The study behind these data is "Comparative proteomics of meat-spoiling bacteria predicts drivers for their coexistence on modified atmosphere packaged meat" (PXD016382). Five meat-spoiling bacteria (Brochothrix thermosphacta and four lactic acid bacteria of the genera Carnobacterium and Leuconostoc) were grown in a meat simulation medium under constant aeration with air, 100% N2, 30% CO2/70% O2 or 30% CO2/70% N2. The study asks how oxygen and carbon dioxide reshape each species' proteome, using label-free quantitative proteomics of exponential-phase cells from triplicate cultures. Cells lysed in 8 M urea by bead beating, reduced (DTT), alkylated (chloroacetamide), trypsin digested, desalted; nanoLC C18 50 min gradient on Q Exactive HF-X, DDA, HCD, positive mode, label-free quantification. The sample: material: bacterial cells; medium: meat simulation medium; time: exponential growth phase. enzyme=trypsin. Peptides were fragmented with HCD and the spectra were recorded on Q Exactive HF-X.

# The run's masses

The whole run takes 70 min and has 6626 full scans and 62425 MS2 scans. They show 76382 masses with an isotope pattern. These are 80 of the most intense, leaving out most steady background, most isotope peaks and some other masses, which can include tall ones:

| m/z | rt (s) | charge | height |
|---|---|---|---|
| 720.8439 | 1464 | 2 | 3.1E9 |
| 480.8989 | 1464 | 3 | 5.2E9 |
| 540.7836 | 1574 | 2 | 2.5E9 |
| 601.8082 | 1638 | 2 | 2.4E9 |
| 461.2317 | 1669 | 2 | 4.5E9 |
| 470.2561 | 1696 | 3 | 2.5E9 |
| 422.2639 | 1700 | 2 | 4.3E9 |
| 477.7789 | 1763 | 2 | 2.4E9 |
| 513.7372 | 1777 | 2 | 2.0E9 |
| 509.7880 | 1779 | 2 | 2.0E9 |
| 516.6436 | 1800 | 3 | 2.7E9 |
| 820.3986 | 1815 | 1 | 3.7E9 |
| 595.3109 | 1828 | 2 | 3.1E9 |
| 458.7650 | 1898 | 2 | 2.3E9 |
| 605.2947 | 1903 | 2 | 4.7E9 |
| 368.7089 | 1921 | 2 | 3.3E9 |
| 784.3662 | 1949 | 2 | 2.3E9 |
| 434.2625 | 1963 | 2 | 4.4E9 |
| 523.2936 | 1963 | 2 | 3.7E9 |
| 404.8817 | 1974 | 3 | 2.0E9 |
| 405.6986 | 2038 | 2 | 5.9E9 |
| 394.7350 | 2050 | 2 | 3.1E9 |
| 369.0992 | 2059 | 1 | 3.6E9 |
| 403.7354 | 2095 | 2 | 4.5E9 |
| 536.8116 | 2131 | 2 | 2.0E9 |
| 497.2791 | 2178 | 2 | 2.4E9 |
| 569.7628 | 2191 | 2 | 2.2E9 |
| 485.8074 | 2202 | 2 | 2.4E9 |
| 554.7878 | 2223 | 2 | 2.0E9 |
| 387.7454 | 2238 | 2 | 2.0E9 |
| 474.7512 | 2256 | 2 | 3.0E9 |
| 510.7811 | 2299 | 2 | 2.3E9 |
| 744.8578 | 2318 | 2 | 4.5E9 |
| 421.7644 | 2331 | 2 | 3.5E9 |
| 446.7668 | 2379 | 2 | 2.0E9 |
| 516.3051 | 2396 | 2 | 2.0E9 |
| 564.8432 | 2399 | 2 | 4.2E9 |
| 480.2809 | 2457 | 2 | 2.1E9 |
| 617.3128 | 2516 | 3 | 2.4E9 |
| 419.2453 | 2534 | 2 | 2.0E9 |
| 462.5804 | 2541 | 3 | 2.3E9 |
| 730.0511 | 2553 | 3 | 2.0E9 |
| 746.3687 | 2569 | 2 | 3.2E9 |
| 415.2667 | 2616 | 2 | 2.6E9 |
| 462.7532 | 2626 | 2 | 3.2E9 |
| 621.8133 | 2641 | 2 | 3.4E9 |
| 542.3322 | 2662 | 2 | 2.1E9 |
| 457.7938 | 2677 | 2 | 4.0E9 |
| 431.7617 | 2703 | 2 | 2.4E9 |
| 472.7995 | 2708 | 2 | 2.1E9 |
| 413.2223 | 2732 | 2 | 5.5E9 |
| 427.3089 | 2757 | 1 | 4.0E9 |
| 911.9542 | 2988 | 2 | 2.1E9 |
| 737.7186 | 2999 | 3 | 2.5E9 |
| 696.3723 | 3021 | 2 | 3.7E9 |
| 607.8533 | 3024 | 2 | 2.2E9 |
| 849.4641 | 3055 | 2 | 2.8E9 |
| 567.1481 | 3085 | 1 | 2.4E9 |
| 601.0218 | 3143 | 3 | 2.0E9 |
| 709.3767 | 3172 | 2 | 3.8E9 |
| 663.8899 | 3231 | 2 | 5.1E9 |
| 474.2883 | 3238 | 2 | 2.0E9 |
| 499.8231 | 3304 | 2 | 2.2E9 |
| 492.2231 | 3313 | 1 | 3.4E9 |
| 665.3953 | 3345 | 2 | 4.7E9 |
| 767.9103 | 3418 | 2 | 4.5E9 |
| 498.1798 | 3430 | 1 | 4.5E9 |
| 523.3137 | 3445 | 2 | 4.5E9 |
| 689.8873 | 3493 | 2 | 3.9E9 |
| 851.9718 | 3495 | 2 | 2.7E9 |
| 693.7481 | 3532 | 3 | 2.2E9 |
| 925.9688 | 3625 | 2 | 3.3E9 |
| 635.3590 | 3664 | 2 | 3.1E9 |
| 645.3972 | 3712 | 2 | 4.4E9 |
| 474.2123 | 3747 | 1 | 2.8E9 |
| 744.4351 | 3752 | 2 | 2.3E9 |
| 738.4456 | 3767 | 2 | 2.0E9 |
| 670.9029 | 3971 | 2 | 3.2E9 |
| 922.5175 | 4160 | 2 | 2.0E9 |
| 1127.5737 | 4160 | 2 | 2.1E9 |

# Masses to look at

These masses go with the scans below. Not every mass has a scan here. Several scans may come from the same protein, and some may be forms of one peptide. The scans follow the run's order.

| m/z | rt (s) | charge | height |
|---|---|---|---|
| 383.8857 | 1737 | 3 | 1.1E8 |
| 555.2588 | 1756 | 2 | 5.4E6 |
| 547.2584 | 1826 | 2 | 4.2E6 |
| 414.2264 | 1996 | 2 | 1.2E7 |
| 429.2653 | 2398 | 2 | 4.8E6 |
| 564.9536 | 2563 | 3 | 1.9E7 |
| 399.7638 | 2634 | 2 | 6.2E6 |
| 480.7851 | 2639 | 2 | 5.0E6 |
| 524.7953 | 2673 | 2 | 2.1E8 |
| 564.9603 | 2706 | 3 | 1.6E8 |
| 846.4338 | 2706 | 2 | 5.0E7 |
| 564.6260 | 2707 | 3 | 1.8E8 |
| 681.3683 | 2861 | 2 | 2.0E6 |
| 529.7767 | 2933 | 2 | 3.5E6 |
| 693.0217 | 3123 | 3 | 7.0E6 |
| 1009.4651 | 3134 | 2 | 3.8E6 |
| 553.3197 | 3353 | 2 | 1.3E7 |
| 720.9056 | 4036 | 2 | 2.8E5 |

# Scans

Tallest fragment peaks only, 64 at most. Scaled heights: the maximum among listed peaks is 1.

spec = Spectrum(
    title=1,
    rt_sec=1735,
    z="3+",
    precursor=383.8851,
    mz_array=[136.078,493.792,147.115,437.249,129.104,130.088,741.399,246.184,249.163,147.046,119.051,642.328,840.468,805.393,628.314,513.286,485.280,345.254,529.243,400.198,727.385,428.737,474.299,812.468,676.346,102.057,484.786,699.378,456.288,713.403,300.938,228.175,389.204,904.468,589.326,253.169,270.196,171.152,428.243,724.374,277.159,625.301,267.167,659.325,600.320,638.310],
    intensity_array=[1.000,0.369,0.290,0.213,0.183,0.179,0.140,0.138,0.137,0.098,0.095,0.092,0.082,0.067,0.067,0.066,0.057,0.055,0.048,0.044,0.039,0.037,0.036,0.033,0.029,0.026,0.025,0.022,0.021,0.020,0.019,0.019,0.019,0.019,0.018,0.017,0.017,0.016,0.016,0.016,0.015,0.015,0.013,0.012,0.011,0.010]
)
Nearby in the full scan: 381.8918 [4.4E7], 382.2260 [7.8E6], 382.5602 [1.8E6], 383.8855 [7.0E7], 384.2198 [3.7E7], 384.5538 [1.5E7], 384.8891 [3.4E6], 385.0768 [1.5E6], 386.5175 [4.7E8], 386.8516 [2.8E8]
Top hit: YLRQDEVVK
Confidence: confident, 99%
Peaks accounted for: immonium Y at 136.078, y8++ at 493.792, y1+ at 147.115, y7++ at 437.249, y1-H2O+ at 129.104, y1-NH3+ at 130.088, y2+ at 246.184, a2+ at 249.163, b6+ at 805.393, LRQD internal at 513.286, y8-NH3++ at 485.280, y3+ at 345.254, RQDE internal at 529.243, RQD internal at 400.198, y7-NH3++ at 428.737, y4+ at 474.299, b5+ at 676.346, immonium E at 102.057, y8-H2O++ at 484.786, y6-H2O+ at 699.378, y4-H2O+ at 456.288, y2-H2O+ at 228.175, b7+ at 904.468, y5+ at 589.326, LR internal at 270.196, y7-H2O++ at 428.243, b2+ at 277.159, b5-NH3+ at 659.325

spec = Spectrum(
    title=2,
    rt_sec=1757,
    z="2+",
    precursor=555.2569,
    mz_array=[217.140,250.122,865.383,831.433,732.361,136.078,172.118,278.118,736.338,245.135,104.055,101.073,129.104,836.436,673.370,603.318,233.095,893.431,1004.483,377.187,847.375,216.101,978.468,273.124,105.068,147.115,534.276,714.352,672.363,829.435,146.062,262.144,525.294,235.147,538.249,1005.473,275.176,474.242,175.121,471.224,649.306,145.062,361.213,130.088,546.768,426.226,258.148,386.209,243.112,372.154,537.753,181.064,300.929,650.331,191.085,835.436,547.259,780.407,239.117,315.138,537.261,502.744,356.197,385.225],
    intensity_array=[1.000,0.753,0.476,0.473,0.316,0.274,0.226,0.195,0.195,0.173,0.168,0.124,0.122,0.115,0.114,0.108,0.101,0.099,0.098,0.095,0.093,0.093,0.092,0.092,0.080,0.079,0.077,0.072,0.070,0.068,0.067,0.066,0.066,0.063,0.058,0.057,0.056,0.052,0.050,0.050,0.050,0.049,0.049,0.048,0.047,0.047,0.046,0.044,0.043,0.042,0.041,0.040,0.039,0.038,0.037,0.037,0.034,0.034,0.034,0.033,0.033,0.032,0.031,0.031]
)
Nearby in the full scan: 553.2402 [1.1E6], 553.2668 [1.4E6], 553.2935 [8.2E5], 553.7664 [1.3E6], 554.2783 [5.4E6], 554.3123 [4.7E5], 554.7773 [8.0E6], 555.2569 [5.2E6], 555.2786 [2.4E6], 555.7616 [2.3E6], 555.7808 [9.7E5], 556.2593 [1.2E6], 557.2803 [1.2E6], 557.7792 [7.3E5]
Top hit: MIESDMQQK
Confidence: probable, 90%
Peaks accounted for: a2+ at 217.140, y7+ at 865.383, y6+ at 736.338, b2+ at 245.135, immonium M at 104.055, immonium Q at 101.073, y1-H2O+ at 129.104, y7-H2O+ at 847.375, y8+ at 978.468, y1+ at 147.115, y4+ at 534.276, y2+ at 275.176, y5+ at 649.306, y1-NH3+ at 130.088, y2-NH3+ at 258.148, y3-NH3+ at 386.209, y3-H2O+ at 385.225
Probable second peptide in the scan: NYVENQVDK (2+, m/z 554.78): y2+ at 262.144, b2+ at 278.118, y3+ at 361.213, b3+ at 377.187, y5+ at 603.318, y6+ at 732.361, y7+ at 831.433

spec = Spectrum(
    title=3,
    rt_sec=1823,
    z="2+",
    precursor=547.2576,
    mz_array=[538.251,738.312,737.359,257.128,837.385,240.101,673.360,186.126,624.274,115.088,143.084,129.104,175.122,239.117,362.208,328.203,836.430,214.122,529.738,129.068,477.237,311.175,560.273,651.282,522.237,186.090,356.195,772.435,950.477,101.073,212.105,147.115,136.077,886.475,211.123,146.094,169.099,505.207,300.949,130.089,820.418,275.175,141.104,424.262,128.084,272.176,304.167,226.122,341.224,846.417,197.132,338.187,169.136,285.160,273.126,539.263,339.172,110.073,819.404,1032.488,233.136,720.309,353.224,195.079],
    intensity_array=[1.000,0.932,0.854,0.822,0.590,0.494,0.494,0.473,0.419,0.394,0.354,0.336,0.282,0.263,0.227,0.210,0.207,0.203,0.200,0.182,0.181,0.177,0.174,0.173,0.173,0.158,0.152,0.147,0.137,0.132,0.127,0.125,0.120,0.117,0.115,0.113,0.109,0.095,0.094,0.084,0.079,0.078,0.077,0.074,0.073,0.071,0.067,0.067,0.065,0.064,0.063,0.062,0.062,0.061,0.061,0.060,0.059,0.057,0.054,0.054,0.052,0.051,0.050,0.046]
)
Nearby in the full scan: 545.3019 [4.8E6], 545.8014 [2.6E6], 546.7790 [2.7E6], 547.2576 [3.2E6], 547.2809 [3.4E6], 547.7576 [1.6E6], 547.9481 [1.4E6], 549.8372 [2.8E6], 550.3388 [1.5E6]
Top hit: QQVSEW[+31.9898]ER
Confidence: probable, 90%
Peaks accounted for: precursor-H2O++ at 538.251, y5+ at 738.312, b2+ at 257.128, y6+ at 837.385, b2-NH3+ at 240.101, y1+ at 175.122, b2-H2O+ at 239.117, a3+ at 328.203, y4+ at 651.282, y3+ at 522.237, b3+ at 356.195, a1+ at 101.073, y3-NH3+ at 505.207, y2+ at 304.167, b3-H2O+ at 338.187, b3-NH3+ at 339.172, y5-H2O+ at 720.309

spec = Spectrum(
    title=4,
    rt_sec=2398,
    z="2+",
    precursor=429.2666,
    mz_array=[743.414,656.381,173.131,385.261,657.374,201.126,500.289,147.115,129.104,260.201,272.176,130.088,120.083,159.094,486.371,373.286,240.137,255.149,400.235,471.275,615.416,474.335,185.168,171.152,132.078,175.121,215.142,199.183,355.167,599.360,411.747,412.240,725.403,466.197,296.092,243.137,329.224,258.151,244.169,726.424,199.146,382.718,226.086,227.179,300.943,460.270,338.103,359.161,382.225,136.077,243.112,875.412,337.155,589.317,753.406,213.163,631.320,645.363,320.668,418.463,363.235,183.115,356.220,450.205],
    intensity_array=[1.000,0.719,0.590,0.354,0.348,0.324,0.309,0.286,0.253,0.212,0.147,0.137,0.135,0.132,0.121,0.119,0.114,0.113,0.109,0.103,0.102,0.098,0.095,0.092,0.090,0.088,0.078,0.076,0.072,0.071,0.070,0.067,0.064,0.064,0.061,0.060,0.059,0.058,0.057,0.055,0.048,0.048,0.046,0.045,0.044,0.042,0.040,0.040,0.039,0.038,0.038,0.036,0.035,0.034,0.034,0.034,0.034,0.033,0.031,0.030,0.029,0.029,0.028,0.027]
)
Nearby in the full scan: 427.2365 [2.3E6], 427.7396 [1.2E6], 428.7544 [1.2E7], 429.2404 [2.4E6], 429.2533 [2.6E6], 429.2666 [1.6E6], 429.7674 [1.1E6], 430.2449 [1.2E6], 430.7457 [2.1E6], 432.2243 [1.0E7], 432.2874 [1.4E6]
Top hit: NQELLLK
Confidence: probable, 90%
Peaks accounted for: y1+ at 147.115, y1-H2O+ at 129.104, y2+ at 260.201, y1-NH3+ at 130.088, y4+ at 486.371, y3+ at 373.286, y5+ at 615.416, b2-NH3+ at 226.086, b2+ at 243.112, y6-H2O++ at 363.235
Probable second peptide in the scan: ISGVDIPR (2+, m/z 428.75): y1+ at 175.121, b2+ at 201.126, b3+ at 258.151, y2+ at 272.176, y3+ at 385.261, y4+ at 500.289, y5+ at 599.360, y6+ at 656.381, y7+ at 743.414

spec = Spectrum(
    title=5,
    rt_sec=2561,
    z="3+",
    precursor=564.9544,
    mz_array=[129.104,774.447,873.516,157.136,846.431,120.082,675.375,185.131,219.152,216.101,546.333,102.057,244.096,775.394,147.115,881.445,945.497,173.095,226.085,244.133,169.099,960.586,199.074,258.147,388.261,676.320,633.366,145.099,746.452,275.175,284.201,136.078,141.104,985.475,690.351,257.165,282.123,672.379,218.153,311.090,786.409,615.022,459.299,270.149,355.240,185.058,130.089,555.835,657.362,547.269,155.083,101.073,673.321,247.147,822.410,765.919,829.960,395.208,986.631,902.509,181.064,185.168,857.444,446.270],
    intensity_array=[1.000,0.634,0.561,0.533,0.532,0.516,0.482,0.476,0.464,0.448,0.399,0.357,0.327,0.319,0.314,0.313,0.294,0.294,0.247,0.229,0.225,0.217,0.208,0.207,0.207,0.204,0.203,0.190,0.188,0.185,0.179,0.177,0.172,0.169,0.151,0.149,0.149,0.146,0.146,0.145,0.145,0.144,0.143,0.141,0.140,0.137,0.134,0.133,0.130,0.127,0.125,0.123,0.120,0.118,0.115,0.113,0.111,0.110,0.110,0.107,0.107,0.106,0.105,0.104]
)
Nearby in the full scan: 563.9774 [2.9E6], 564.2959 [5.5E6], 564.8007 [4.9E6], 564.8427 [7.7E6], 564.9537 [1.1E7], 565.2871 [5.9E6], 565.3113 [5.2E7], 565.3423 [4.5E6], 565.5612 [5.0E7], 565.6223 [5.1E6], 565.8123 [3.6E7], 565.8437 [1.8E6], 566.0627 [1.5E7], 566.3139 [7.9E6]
Top hit: EALGSHIYN[+0.9840]NFVEAK
Confidence: unlikely, 20%
Other contenders: EALGSHIYNN[+0.9840]FVEAK (unlikely, 10%); MLDTLEESVSEQAIK (unlikely, 5%)
Peaks accounted for under the best match: immonium F at 120.082, a1+ at 102.057, y1+ at 147.115, a2+ at 173.095, immonium Y at 136.078, y8+ at 985.475, b7-H2O+ at 690.351, y2+ at 218.153, y1-NH3+ at 130.089, y7+ at 822.410

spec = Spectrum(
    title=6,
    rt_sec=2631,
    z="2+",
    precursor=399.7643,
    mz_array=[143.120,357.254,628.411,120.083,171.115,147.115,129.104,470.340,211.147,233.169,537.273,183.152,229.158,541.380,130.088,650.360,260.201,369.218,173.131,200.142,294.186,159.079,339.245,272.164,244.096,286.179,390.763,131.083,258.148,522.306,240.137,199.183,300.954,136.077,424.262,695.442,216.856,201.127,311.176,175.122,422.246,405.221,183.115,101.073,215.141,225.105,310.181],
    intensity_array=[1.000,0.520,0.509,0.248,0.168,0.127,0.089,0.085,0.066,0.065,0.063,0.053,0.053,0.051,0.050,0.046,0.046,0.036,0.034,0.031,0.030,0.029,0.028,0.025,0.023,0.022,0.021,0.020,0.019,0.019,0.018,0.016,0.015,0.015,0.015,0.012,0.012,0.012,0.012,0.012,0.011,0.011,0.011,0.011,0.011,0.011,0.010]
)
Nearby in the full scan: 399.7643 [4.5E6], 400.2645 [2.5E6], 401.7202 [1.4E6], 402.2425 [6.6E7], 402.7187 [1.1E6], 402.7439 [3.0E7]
Top hit: GISALPLK
Confidence: confident, 99%
Peaks accounted for: a2+ at 143.120, y3+ at 357.254, y6+ at 628.411, b2+ at 171.115, y1+ at 147.115, y1-H2O+ at 129.104, y4+ at 470.340, LP internal at 211.147, LP-CO internal at 183.152, y5+ at 541.380, y1-NH3+ at 130.088, y2+ at 260.201, SALP internal at 369.218, IS-CO internal at 173.131, SA internal at 159.079, y3-H2O+ at 339.245, ISA internal at 272.164, SA-CO internal at 131.083, b3+ at 258.148, b3-H2O+ at 240.137, b5-H2O+ at 424.262, IS internal at 201.127, b4-H2O+ at 311.176, IS-H2O internal at 183.115

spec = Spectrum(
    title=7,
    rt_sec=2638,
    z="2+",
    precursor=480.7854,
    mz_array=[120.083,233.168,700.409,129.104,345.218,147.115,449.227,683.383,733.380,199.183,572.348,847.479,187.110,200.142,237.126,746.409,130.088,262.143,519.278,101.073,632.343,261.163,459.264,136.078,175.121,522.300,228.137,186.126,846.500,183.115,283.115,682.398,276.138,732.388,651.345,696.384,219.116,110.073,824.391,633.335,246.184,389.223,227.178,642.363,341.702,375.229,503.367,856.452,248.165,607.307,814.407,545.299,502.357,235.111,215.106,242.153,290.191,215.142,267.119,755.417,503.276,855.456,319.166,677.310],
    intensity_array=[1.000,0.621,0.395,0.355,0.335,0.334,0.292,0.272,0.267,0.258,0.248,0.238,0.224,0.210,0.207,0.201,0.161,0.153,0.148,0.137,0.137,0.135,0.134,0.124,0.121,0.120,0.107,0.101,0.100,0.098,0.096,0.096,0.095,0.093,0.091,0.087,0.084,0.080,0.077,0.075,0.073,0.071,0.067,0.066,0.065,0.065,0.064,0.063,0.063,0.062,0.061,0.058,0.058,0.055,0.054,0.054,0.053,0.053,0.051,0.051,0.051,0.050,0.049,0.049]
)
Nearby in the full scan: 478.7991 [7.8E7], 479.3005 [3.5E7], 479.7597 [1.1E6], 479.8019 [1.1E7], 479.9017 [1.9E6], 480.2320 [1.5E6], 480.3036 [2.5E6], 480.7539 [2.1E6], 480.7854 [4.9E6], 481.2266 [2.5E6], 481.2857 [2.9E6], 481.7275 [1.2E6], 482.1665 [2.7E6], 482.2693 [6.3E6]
Top hit: LFQLNPTK
Confidence: confident, 99%
Peaks accounted for: immonium F at 120.083, a2+ at 233.168, y6+ at 700.409, y1-H2O+ at 129.104, y3+ at 345.218, y1+ at 147.115, y6-NH3+ at 683.383, y5+ at 572.348, y7+ at 847.479, LN-CO internal at 200.142, y1-NH3+ at 130.088, immonium Q at 101.073, b2+ at 261.163, y4+ at 459.264, LN internal at 228.137, y6-H2O+ at 682.398, FQ internal at 276.138, b6-NH3+ at 696.384, b3+ at 389.223, y6-H2O++ at 341.702, y2+ at 248.165, QL internal at 242.153
Probable second peptide in the scan: M[+15.9949]YEFLDK (2+, m/z 481.23): y2+ at 262.143, y3+ at 375.229, y4+ at 522.300, y5+ at 651.345, y6+ at 814.407

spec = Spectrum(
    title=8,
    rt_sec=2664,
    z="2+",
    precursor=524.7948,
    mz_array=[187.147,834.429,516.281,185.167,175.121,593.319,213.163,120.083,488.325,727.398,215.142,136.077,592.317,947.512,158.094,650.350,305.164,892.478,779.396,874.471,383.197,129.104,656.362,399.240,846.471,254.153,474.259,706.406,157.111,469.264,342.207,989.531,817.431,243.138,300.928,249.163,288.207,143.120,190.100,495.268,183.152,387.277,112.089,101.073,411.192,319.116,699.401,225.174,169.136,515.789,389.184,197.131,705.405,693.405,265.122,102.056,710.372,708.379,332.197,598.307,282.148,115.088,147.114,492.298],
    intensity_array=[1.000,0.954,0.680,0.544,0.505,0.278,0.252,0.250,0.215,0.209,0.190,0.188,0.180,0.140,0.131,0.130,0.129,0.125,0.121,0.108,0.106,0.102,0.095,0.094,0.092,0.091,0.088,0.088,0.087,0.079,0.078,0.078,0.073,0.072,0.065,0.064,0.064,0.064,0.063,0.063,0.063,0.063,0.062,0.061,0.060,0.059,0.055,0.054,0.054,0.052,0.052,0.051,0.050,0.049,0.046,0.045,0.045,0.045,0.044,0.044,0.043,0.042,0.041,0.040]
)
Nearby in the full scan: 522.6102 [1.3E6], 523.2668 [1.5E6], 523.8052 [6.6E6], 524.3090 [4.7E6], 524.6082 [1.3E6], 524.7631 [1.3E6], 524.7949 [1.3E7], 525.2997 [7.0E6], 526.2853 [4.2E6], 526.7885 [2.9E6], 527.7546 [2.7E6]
Top hit: RLEWAAFR
Confidence: possible, 50%
Other contenders: RIEWAAFR (possible, 50%)
Peaks accounted for under the best match: precursor-NH3++ at 516.281, y1+ at 175.121, immonium F at 120.083, b6+ at 727.398, y1-NH3+ at 158.094, y5+ at 650.350, y2-NH3+ at 305.164, y7+ at 892.478, y6+ at 779.396, b7+ at 874.471, b5+ at 656.362, b3+ at 399.240, a7+ at 846.471, y1-H2O+ at 157.111, immonium R-NH3 at 112.089, a6+ at 699.401, precursor-H2O++ at 515.789, immonium E at 102.056, b6-NH3+ at 710.372

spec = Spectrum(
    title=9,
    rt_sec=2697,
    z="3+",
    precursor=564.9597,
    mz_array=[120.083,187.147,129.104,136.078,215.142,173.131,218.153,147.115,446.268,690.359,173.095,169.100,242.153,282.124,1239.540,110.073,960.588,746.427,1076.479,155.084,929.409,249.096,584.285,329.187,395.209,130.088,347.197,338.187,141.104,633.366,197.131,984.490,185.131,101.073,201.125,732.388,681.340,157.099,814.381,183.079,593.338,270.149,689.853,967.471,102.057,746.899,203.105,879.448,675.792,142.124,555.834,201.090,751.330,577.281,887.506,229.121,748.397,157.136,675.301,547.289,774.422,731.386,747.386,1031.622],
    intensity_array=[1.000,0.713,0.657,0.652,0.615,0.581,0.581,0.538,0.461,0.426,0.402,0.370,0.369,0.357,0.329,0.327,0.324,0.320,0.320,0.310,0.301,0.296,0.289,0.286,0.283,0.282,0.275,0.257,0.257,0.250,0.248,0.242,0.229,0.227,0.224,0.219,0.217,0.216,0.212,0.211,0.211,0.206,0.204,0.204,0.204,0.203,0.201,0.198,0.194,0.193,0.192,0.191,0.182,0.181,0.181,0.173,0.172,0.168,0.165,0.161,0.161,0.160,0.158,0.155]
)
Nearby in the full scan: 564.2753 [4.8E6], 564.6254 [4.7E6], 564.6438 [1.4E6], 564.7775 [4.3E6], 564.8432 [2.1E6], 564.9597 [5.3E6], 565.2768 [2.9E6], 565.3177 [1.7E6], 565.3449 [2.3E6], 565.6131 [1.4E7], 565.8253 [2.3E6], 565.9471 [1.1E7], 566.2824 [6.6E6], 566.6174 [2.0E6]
Top hit: EALGSHIYNNFVEAK picked at isotope +1
Confidence: confident, 99%
Peaks accounted for: immonium F at 120.083, y1-H2O+ at 129.104, immonium Y at 136.078, y2+ at 218.153, y1+ at 147.115, y4+ at 446.268, y12++ M+1 at 690.359, a2+ at 173.095, ALG internal at 242.153, GSH internal at 282.124, immonium H at 110.073, y3-H2O+ at 329.187, LGSH internal at 395.209, y1-NH3+ at 130.088, y3+ at 347.197, SHI internal at 338.187, y8+ at 984.490, y2-NH3+ at 201.125, y12-NH3++ at 681.340, b2-H2O+ at 183.079, y5+ at 593.338, y12++ at 689.853, b9-H2O+ at 967.471, a1+ at 102.057, b2+ at 201.090, b6-H2O+ at 577.281

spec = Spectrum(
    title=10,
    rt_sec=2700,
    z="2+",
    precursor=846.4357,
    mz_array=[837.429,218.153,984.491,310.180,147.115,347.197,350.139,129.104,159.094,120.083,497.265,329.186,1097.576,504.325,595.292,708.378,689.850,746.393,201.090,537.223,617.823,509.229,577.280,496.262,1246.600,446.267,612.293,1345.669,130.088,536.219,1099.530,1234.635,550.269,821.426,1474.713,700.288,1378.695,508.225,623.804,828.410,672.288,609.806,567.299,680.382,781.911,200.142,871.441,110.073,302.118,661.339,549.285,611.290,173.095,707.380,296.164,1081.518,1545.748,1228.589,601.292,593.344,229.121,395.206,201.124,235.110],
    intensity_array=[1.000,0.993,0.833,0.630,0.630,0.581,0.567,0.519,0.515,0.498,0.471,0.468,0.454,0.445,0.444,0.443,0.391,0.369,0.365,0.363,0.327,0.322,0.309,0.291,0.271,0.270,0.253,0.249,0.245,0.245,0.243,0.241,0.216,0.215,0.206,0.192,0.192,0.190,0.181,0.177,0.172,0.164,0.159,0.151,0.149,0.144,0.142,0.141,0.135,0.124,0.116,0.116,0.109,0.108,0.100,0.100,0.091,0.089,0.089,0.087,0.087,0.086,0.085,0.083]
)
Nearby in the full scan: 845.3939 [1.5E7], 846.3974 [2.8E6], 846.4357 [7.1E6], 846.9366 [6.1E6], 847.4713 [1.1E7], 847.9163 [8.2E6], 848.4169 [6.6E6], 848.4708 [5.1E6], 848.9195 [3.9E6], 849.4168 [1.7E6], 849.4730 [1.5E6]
Top hit: EALGSHIYNNFVEAK
Confidence: confident, 99%
Peaks accounted for: precursor-H2O++ at 837.429, y2+ at 218.153, y8+ at 984.491, y1+ at 147.115, y3+ at 347.197, y1-H2O+ at 129.104, immonium F at 120.083, y3-H2O+ at 329.186, y9+ at 1097.576, b6+ at 595.292, b7+ at 708.378, y12++ at 689.850, y13++ at 746.393, b2+ at 201.090, y10++ at 617.823, b6-H2O+ at 577.280, b11+ at 1246.600, y4+ at 446.267, b12+ at 1345.669, y1-NH3+ at 130.088, b10+ at 1099.530, y10+ at 1234.635, b10++ at 550.269, y7+ at 821.426, b13+ at 1474.713, y12+ at 1378.695, b11++ at 623.804, a6+ at 567.299, a7+ at 680.382, y14++ at 781.911, y2-H2O+ at 200.142, b8+ at 871.441, immonium H at 110.073, y11++ at 661.339, a2+ at 173.095, y6+ at 707.380, b3-H2O+ at 296.164, b10-H2O+ at 1081.518, b14+ at 1545.748, b11-H2O+ at 1228.589, VE internal at 229.121, LGSH internal at 395.206, y2-NH3+ at 201.124

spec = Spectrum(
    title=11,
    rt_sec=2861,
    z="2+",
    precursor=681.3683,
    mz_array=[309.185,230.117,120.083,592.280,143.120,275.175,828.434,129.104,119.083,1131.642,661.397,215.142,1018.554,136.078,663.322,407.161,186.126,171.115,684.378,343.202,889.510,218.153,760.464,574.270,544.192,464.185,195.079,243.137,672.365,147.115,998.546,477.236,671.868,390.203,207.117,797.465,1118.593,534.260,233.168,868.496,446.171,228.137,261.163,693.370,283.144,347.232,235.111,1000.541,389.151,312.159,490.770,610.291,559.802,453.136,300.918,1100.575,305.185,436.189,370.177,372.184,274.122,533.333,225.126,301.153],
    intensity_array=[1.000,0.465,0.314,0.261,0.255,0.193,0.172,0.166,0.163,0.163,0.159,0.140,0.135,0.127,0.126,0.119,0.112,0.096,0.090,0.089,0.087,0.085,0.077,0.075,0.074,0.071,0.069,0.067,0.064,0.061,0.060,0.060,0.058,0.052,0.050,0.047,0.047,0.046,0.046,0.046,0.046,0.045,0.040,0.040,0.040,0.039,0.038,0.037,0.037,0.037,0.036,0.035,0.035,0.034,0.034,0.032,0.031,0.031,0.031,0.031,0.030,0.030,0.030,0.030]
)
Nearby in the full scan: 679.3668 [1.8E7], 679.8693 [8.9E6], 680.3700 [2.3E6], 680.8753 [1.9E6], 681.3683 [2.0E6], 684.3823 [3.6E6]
Top hit: ELSYAIHELTGK picked at isotope +1
Confidence: probable, 90%
Peaks accounted for: y1-H2O+ at 129.104, a2+ at 215.142, immonium Y at 136.078, y2-H2O+ at 186.126, y6+ at 684.378, b2+ at 243.137, precursor-H2O++ M+1 at 672.365, y1+ at 147.115, precursor-H2O++ at 671.868, y7+ at 797.465, y10+ at 1118.593, y8+ at 868.496, b3-H2O+ at 312.159, y10++ at 559.802, y10-H2O+ at 1100.575, y3+ at 305.185, b2-H2O+ at 225.126

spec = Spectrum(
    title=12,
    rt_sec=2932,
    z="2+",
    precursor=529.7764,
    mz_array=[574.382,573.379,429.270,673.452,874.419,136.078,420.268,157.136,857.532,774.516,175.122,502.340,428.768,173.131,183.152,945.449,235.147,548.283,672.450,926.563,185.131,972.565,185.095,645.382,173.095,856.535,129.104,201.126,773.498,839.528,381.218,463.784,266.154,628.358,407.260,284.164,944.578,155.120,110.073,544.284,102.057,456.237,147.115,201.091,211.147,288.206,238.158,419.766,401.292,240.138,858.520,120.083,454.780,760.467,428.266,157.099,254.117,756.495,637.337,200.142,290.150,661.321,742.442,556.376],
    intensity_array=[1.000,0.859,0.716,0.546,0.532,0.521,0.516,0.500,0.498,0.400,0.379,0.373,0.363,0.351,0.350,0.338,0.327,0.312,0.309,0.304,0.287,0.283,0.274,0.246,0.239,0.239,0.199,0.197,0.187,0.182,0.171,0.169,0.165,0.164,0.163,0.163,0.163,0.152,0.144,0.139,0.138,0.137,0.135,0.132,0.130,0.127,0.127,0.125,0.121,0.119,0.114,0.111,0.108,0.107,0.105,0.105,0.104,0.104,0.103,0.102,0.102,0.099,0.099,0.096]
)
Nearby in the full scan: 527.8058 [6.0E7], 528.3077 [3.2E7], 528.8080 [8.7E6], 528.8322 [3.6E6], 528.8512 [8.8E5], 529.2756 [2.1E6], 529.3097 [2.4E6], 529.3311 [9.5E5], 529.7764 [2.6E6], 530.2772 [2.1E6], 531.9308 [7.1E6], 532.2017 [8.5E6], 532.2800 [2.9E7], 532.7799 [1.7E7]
Top hit: LAGSWYSFK
Confidence: confident, 99%
Peaks accounted for: y7+ at 874.419, immonium Y at 136.078, a2+ at 157.136, b2+ at 185.131, y1-H2O+ at 129.104, y3+ at 381.218, y4+ at 544.284, y1+ at 147.115, immonium F at 120.083

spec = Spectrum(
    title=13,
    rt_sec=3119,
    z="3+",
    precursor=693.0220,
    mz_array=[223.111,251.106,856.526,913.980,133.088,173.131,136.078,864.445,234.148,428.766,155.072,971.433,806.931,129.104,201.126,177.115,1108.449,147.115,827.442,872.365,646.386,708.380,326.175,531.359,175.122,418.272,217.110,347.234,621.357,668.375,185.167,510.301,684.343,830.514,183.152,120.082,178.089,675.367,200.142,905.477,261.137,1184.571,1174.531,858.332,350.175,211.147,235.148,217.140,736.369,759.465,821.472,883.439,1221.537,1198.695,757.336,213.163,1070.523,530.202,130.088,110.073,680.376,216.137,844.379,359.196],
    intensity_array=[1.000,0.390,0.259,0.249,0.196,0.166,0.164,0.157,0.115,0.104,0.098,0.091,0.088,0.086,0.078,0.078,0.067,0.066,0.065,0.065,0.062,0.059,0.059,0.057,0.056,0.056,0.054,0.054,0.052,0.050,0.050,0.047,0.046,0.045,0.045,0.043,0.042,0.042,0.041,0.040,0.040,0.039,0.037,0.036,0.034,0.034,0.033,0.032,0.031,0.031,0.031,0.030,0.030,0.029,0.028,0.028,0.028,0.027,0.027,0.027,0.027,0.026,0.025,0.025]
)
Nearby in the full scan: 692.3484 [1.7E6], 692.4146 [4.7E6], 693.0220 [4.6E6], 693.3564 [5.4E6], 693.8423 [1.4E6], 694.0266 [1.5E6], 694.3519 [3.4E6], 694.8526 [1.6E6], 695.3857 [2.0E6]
Top hit: SYVDGGYHDNIPIDLAISK
Confidence: confident, 99%
Peaks accounted for: a2+ at 223.111, b2+ at 251.106, y8+ at 856.526, y17++ at 913.980, immonium Y at 136.078, y16++ at 864.445, y2+ at 234.148, y8++ at 428.766, y15++ at 806.931, y1-H2O+ at 129.104, y4-NH3++ at 201.126, b10+ at 1108.449, y1+ at 147.115, y6+ at 646.386, PID internal at 326.175, y5+ at 531.359, y4+ at 418.272, y3+ at 347.234, y12++ at 668.375, PIDLA internal at 510.301, IP-CO internal at 183.152, b3+ at 350.175, IP internal at 211.147, y7+ at 759.465, b11+ at 1221.537, y1-NH3+ at 130.088, immonium H at 110.073, y2-H2O+ at 216.137

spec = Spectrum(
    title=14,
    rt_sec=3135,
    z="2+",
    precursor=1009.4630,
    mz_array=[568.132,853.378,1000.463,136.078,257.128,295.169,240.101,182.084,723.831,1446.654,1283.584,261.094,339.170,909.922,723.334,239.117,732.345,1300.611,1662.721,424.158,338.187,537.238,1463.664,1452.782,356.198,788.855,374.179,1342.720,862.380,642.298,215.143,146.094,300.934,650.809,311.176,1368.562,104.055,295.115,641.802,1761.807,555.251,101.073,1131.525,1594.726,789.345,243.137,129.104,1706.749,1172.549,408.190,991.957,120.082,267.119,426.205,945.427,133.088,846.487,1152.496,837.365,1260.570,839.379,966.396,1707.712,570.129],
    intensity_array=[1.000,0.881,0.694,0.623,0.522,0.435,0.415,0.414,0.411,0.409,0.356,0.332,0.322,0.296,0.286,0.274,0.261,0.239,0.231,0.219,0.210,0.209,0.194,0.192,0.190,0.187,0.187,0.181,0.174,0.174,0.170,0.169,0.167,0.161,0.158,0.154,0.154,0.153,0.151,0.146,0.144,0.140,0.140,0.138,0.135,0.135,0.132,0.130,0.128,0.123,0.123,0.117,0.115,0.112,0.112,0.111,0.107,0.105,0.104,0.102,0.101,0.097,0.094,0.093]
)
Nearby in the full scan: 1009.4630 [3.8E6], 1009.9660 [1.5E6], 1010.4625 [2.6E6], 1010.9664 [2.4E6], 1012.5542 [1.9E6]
Relative to scan 3, this peptide measures about 924.41 Da heavier. Recurring here: that scan's b2+ and b3+. Moved by the same mass: scan 3's y3+ to 1446.654 (y10+ here), y5+ to 1662.721 (y12+ here), y6+ to 1761.807 (y13+ here).
Top hit: QQVSEWEREQYMELY
Confidence: confident, 99%
Peaks accounted for: b13-H2O++ at 853.378, precursor-H2O++ at 1000.463, immonium Y at 136.078, b2+ at 257.128, y2+ at 295.169, b2-NH3+ at 240.101, y1+ at 182.084, y10++ at 723.831, y10+ at 1446.654, b10-NH3+ at 1283.584, ME internal at 261.094, b3-NH3+ at 339.170, b14-H2O++ at 909.922, b11-H2O++ at 723.334, b2-H2O+ at 239.117, b11++ at 732.345, b10+ at 1300.611, y12+ at 1662.721, YME internal at 424.158, b3-H2O+ at 338.187, y4-H2O+ at 537.238, b11+ at 1463.664, b3+ at 356.198, b12-H2O++ at 788.855, MEL internal at 374.179, b13++ at 862.380, b10-NH3++ at 642.298, EL-CO internal at 215.143, b10++ at 650.809, immonium M at 104.055, YM internal at 295.115, b10-H2O++ at 641.802, y13+ at 1761.807, y4+ at 555.251, a1+ at 101.073, y8+ at 1131.525, b12+ at 1594.726, b12-NH3++ at 789.345, EL internal at 243.137, b13-NH3+ at 1706.749, b9+ at 1172.549, YM-CO internal at 267.119, b4-NH3+ at 426.205, y14++ at 945.427, y9+ at 1260.570

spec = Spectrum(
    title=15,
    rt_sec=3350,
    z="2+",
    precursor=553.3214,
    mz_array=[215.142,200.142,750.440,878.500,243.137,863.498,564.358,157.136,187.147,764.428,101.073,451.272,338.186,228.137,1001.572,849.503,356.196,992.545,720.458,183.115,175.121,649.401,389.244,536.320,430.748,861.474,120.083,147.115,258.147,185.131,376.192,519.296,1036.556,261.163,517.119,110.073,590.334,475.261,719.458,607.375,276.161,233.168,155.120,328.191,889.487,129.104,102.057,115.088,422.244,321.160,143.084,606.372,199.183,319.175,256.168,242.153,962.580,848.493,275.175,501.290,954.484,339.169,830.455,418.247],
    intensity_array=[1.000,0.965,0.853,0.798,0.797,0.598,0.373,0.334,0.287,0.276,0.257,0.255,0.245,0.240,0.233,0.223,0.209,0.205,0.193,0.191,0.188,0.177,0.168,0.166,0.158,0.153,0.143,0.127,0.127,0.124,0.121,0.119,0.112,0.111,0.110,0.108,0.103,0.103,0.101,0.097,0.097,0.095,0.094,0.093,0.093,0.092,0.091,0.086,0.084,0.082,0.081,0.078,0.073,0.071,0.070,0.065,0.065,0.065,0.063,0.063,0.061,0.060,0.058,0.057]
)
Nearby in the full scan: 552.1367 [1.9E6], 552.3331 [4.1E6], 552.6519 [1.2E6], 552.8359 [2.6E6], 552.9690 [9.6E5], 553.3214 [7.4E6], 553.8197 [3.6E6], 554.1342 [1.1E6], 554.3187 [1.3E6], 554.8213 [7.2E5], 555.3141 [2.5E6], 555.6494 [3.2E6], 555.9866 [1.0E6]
Top hit: NLQWLIYR
Confidence: confident, 99%
Peaks accounted for: a2+ at 200.142, y5+ at 750.440, y6+ at 878.500, y4+ at 564.358, immonium Q at 101.073, y3+ at 451.272, y2+ at 338.186, b2+ at 228.137, b3+ at 356.196, y1+ at 175.121, y6-NH3+ at 861.474, y2-NH3+ at 321.160, b3-NH3+ at 339.169

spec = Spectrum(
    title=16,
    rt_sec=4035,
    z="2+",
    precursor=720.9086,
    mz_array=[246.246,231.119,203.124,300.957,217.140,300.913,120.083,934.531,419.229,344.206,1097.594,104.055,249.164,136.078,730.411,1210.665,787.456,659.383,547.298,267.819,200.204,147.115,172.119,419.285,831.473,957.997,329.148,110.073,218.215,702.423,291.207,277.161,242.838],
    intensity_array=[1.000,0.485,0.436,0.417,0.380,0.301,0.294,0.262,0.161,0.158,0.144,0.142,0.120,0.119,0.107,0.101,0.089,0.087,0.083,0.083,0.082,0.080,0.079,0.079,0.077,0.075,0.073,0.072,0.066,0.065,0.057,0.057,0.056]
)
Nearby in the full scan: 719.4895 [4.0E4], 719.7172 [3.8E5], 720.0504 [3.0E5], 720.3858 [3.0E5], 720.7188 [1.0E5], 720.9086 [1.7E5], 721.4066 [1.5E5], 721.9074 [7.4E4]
Top hit: MVLYFVDLLEAK
Confidence: probable, 90%
Peaks accounted for: b2+ at 231.119, a2+ at 203.124, immonium F at 120.083, y8+ at 934.531, b3+ at 344.206, y9+ at 1097.594, immonium M at 104.055, immonium Y at 136.078, y10+ at 1210.665, y7+ at 787.456, y1+ at 147.115

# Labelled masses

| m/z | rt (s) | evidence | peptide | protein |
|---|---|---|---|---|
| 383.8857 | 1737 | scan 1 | YLRQDEVVK | glnA |
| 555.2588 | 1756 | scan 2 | MIESDMQQK | Patatin-like phospholipase family protein (A0AAW9KE15) |
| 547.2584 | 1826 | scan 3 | QQVSEW[+31.9898]ER | glnA |
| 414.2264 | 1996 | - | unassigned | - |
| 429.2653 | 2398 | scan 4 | NQELLLK | Patatin-like phospholipase family protein (A0AAW9KE15) |
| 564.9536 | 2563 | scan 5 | EALGSHIYN[+0.9840]NFVEAK (only a guess) | glnA, if the peptide is right |
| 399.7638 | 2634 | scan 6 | GISALPLK | Patatin-like phospholipase family protein (A0AAW9KE15) |
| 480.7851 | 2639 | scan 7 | LFQLNPTK | Patatin-like phospholipase family protein (A0AAW9KE15) |
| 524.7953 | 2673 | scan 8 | RLEWAAFR (I or L uncertain) | glnA |
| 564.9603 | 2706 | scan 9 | EALGSHIYNNFVEAK picked at isotope +1 | glnA |
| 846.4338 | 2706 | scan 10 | EALGSHIYNNFVEAK | glnA |
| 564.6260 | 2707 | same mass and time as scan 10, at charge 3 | EALGSHIYNNFVEAK | glnA |
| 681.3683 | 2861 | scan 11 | ELSYAIHELTGK picked at isotope +1 | Patatin-like phospholipase family protein (A0AAW9KE15) |
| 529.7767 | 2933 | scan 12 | LAGSWYSFK | Patatin-like phospholipase family protein (A0AAW9KE15) |
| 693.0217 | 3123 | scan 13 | SYVDGGYHDNIPIDLAISK | Patatin-like phospholipase family protein (A0AAW9KE15) |
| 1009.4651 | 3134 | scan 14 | QQVSEWEREQYMELY | glnA |
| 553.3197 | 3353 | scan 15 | NLQWLIYR | Patatin-like phospholipase family protein (A0AAW9KE15) |
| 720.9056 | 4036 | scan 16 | MVLYFVDLLEAK | Patatin-like phospholipase family protein (A0AAW9KE15) |

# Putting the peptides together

- Scans 1, 3, 8, 9, 10 and 14: 5 peptides of Glutamine synthetase (glnA, A0AAW9JX88). These scans cover residues 398-444 of its 444 residues. Scan 5 may belong here too.
- Scans 2, 4, 6, 7, 11, 12, 13, 15 and 16: 9 peptides of Patatin-like phospholipase family protein (RAK27_17120, A0AAW9KE15). These scans cover residues 1-9, 111-118, 186-204, 269-277, 313-319, 333-352, 410-421 and 430-437 of its 456 residues.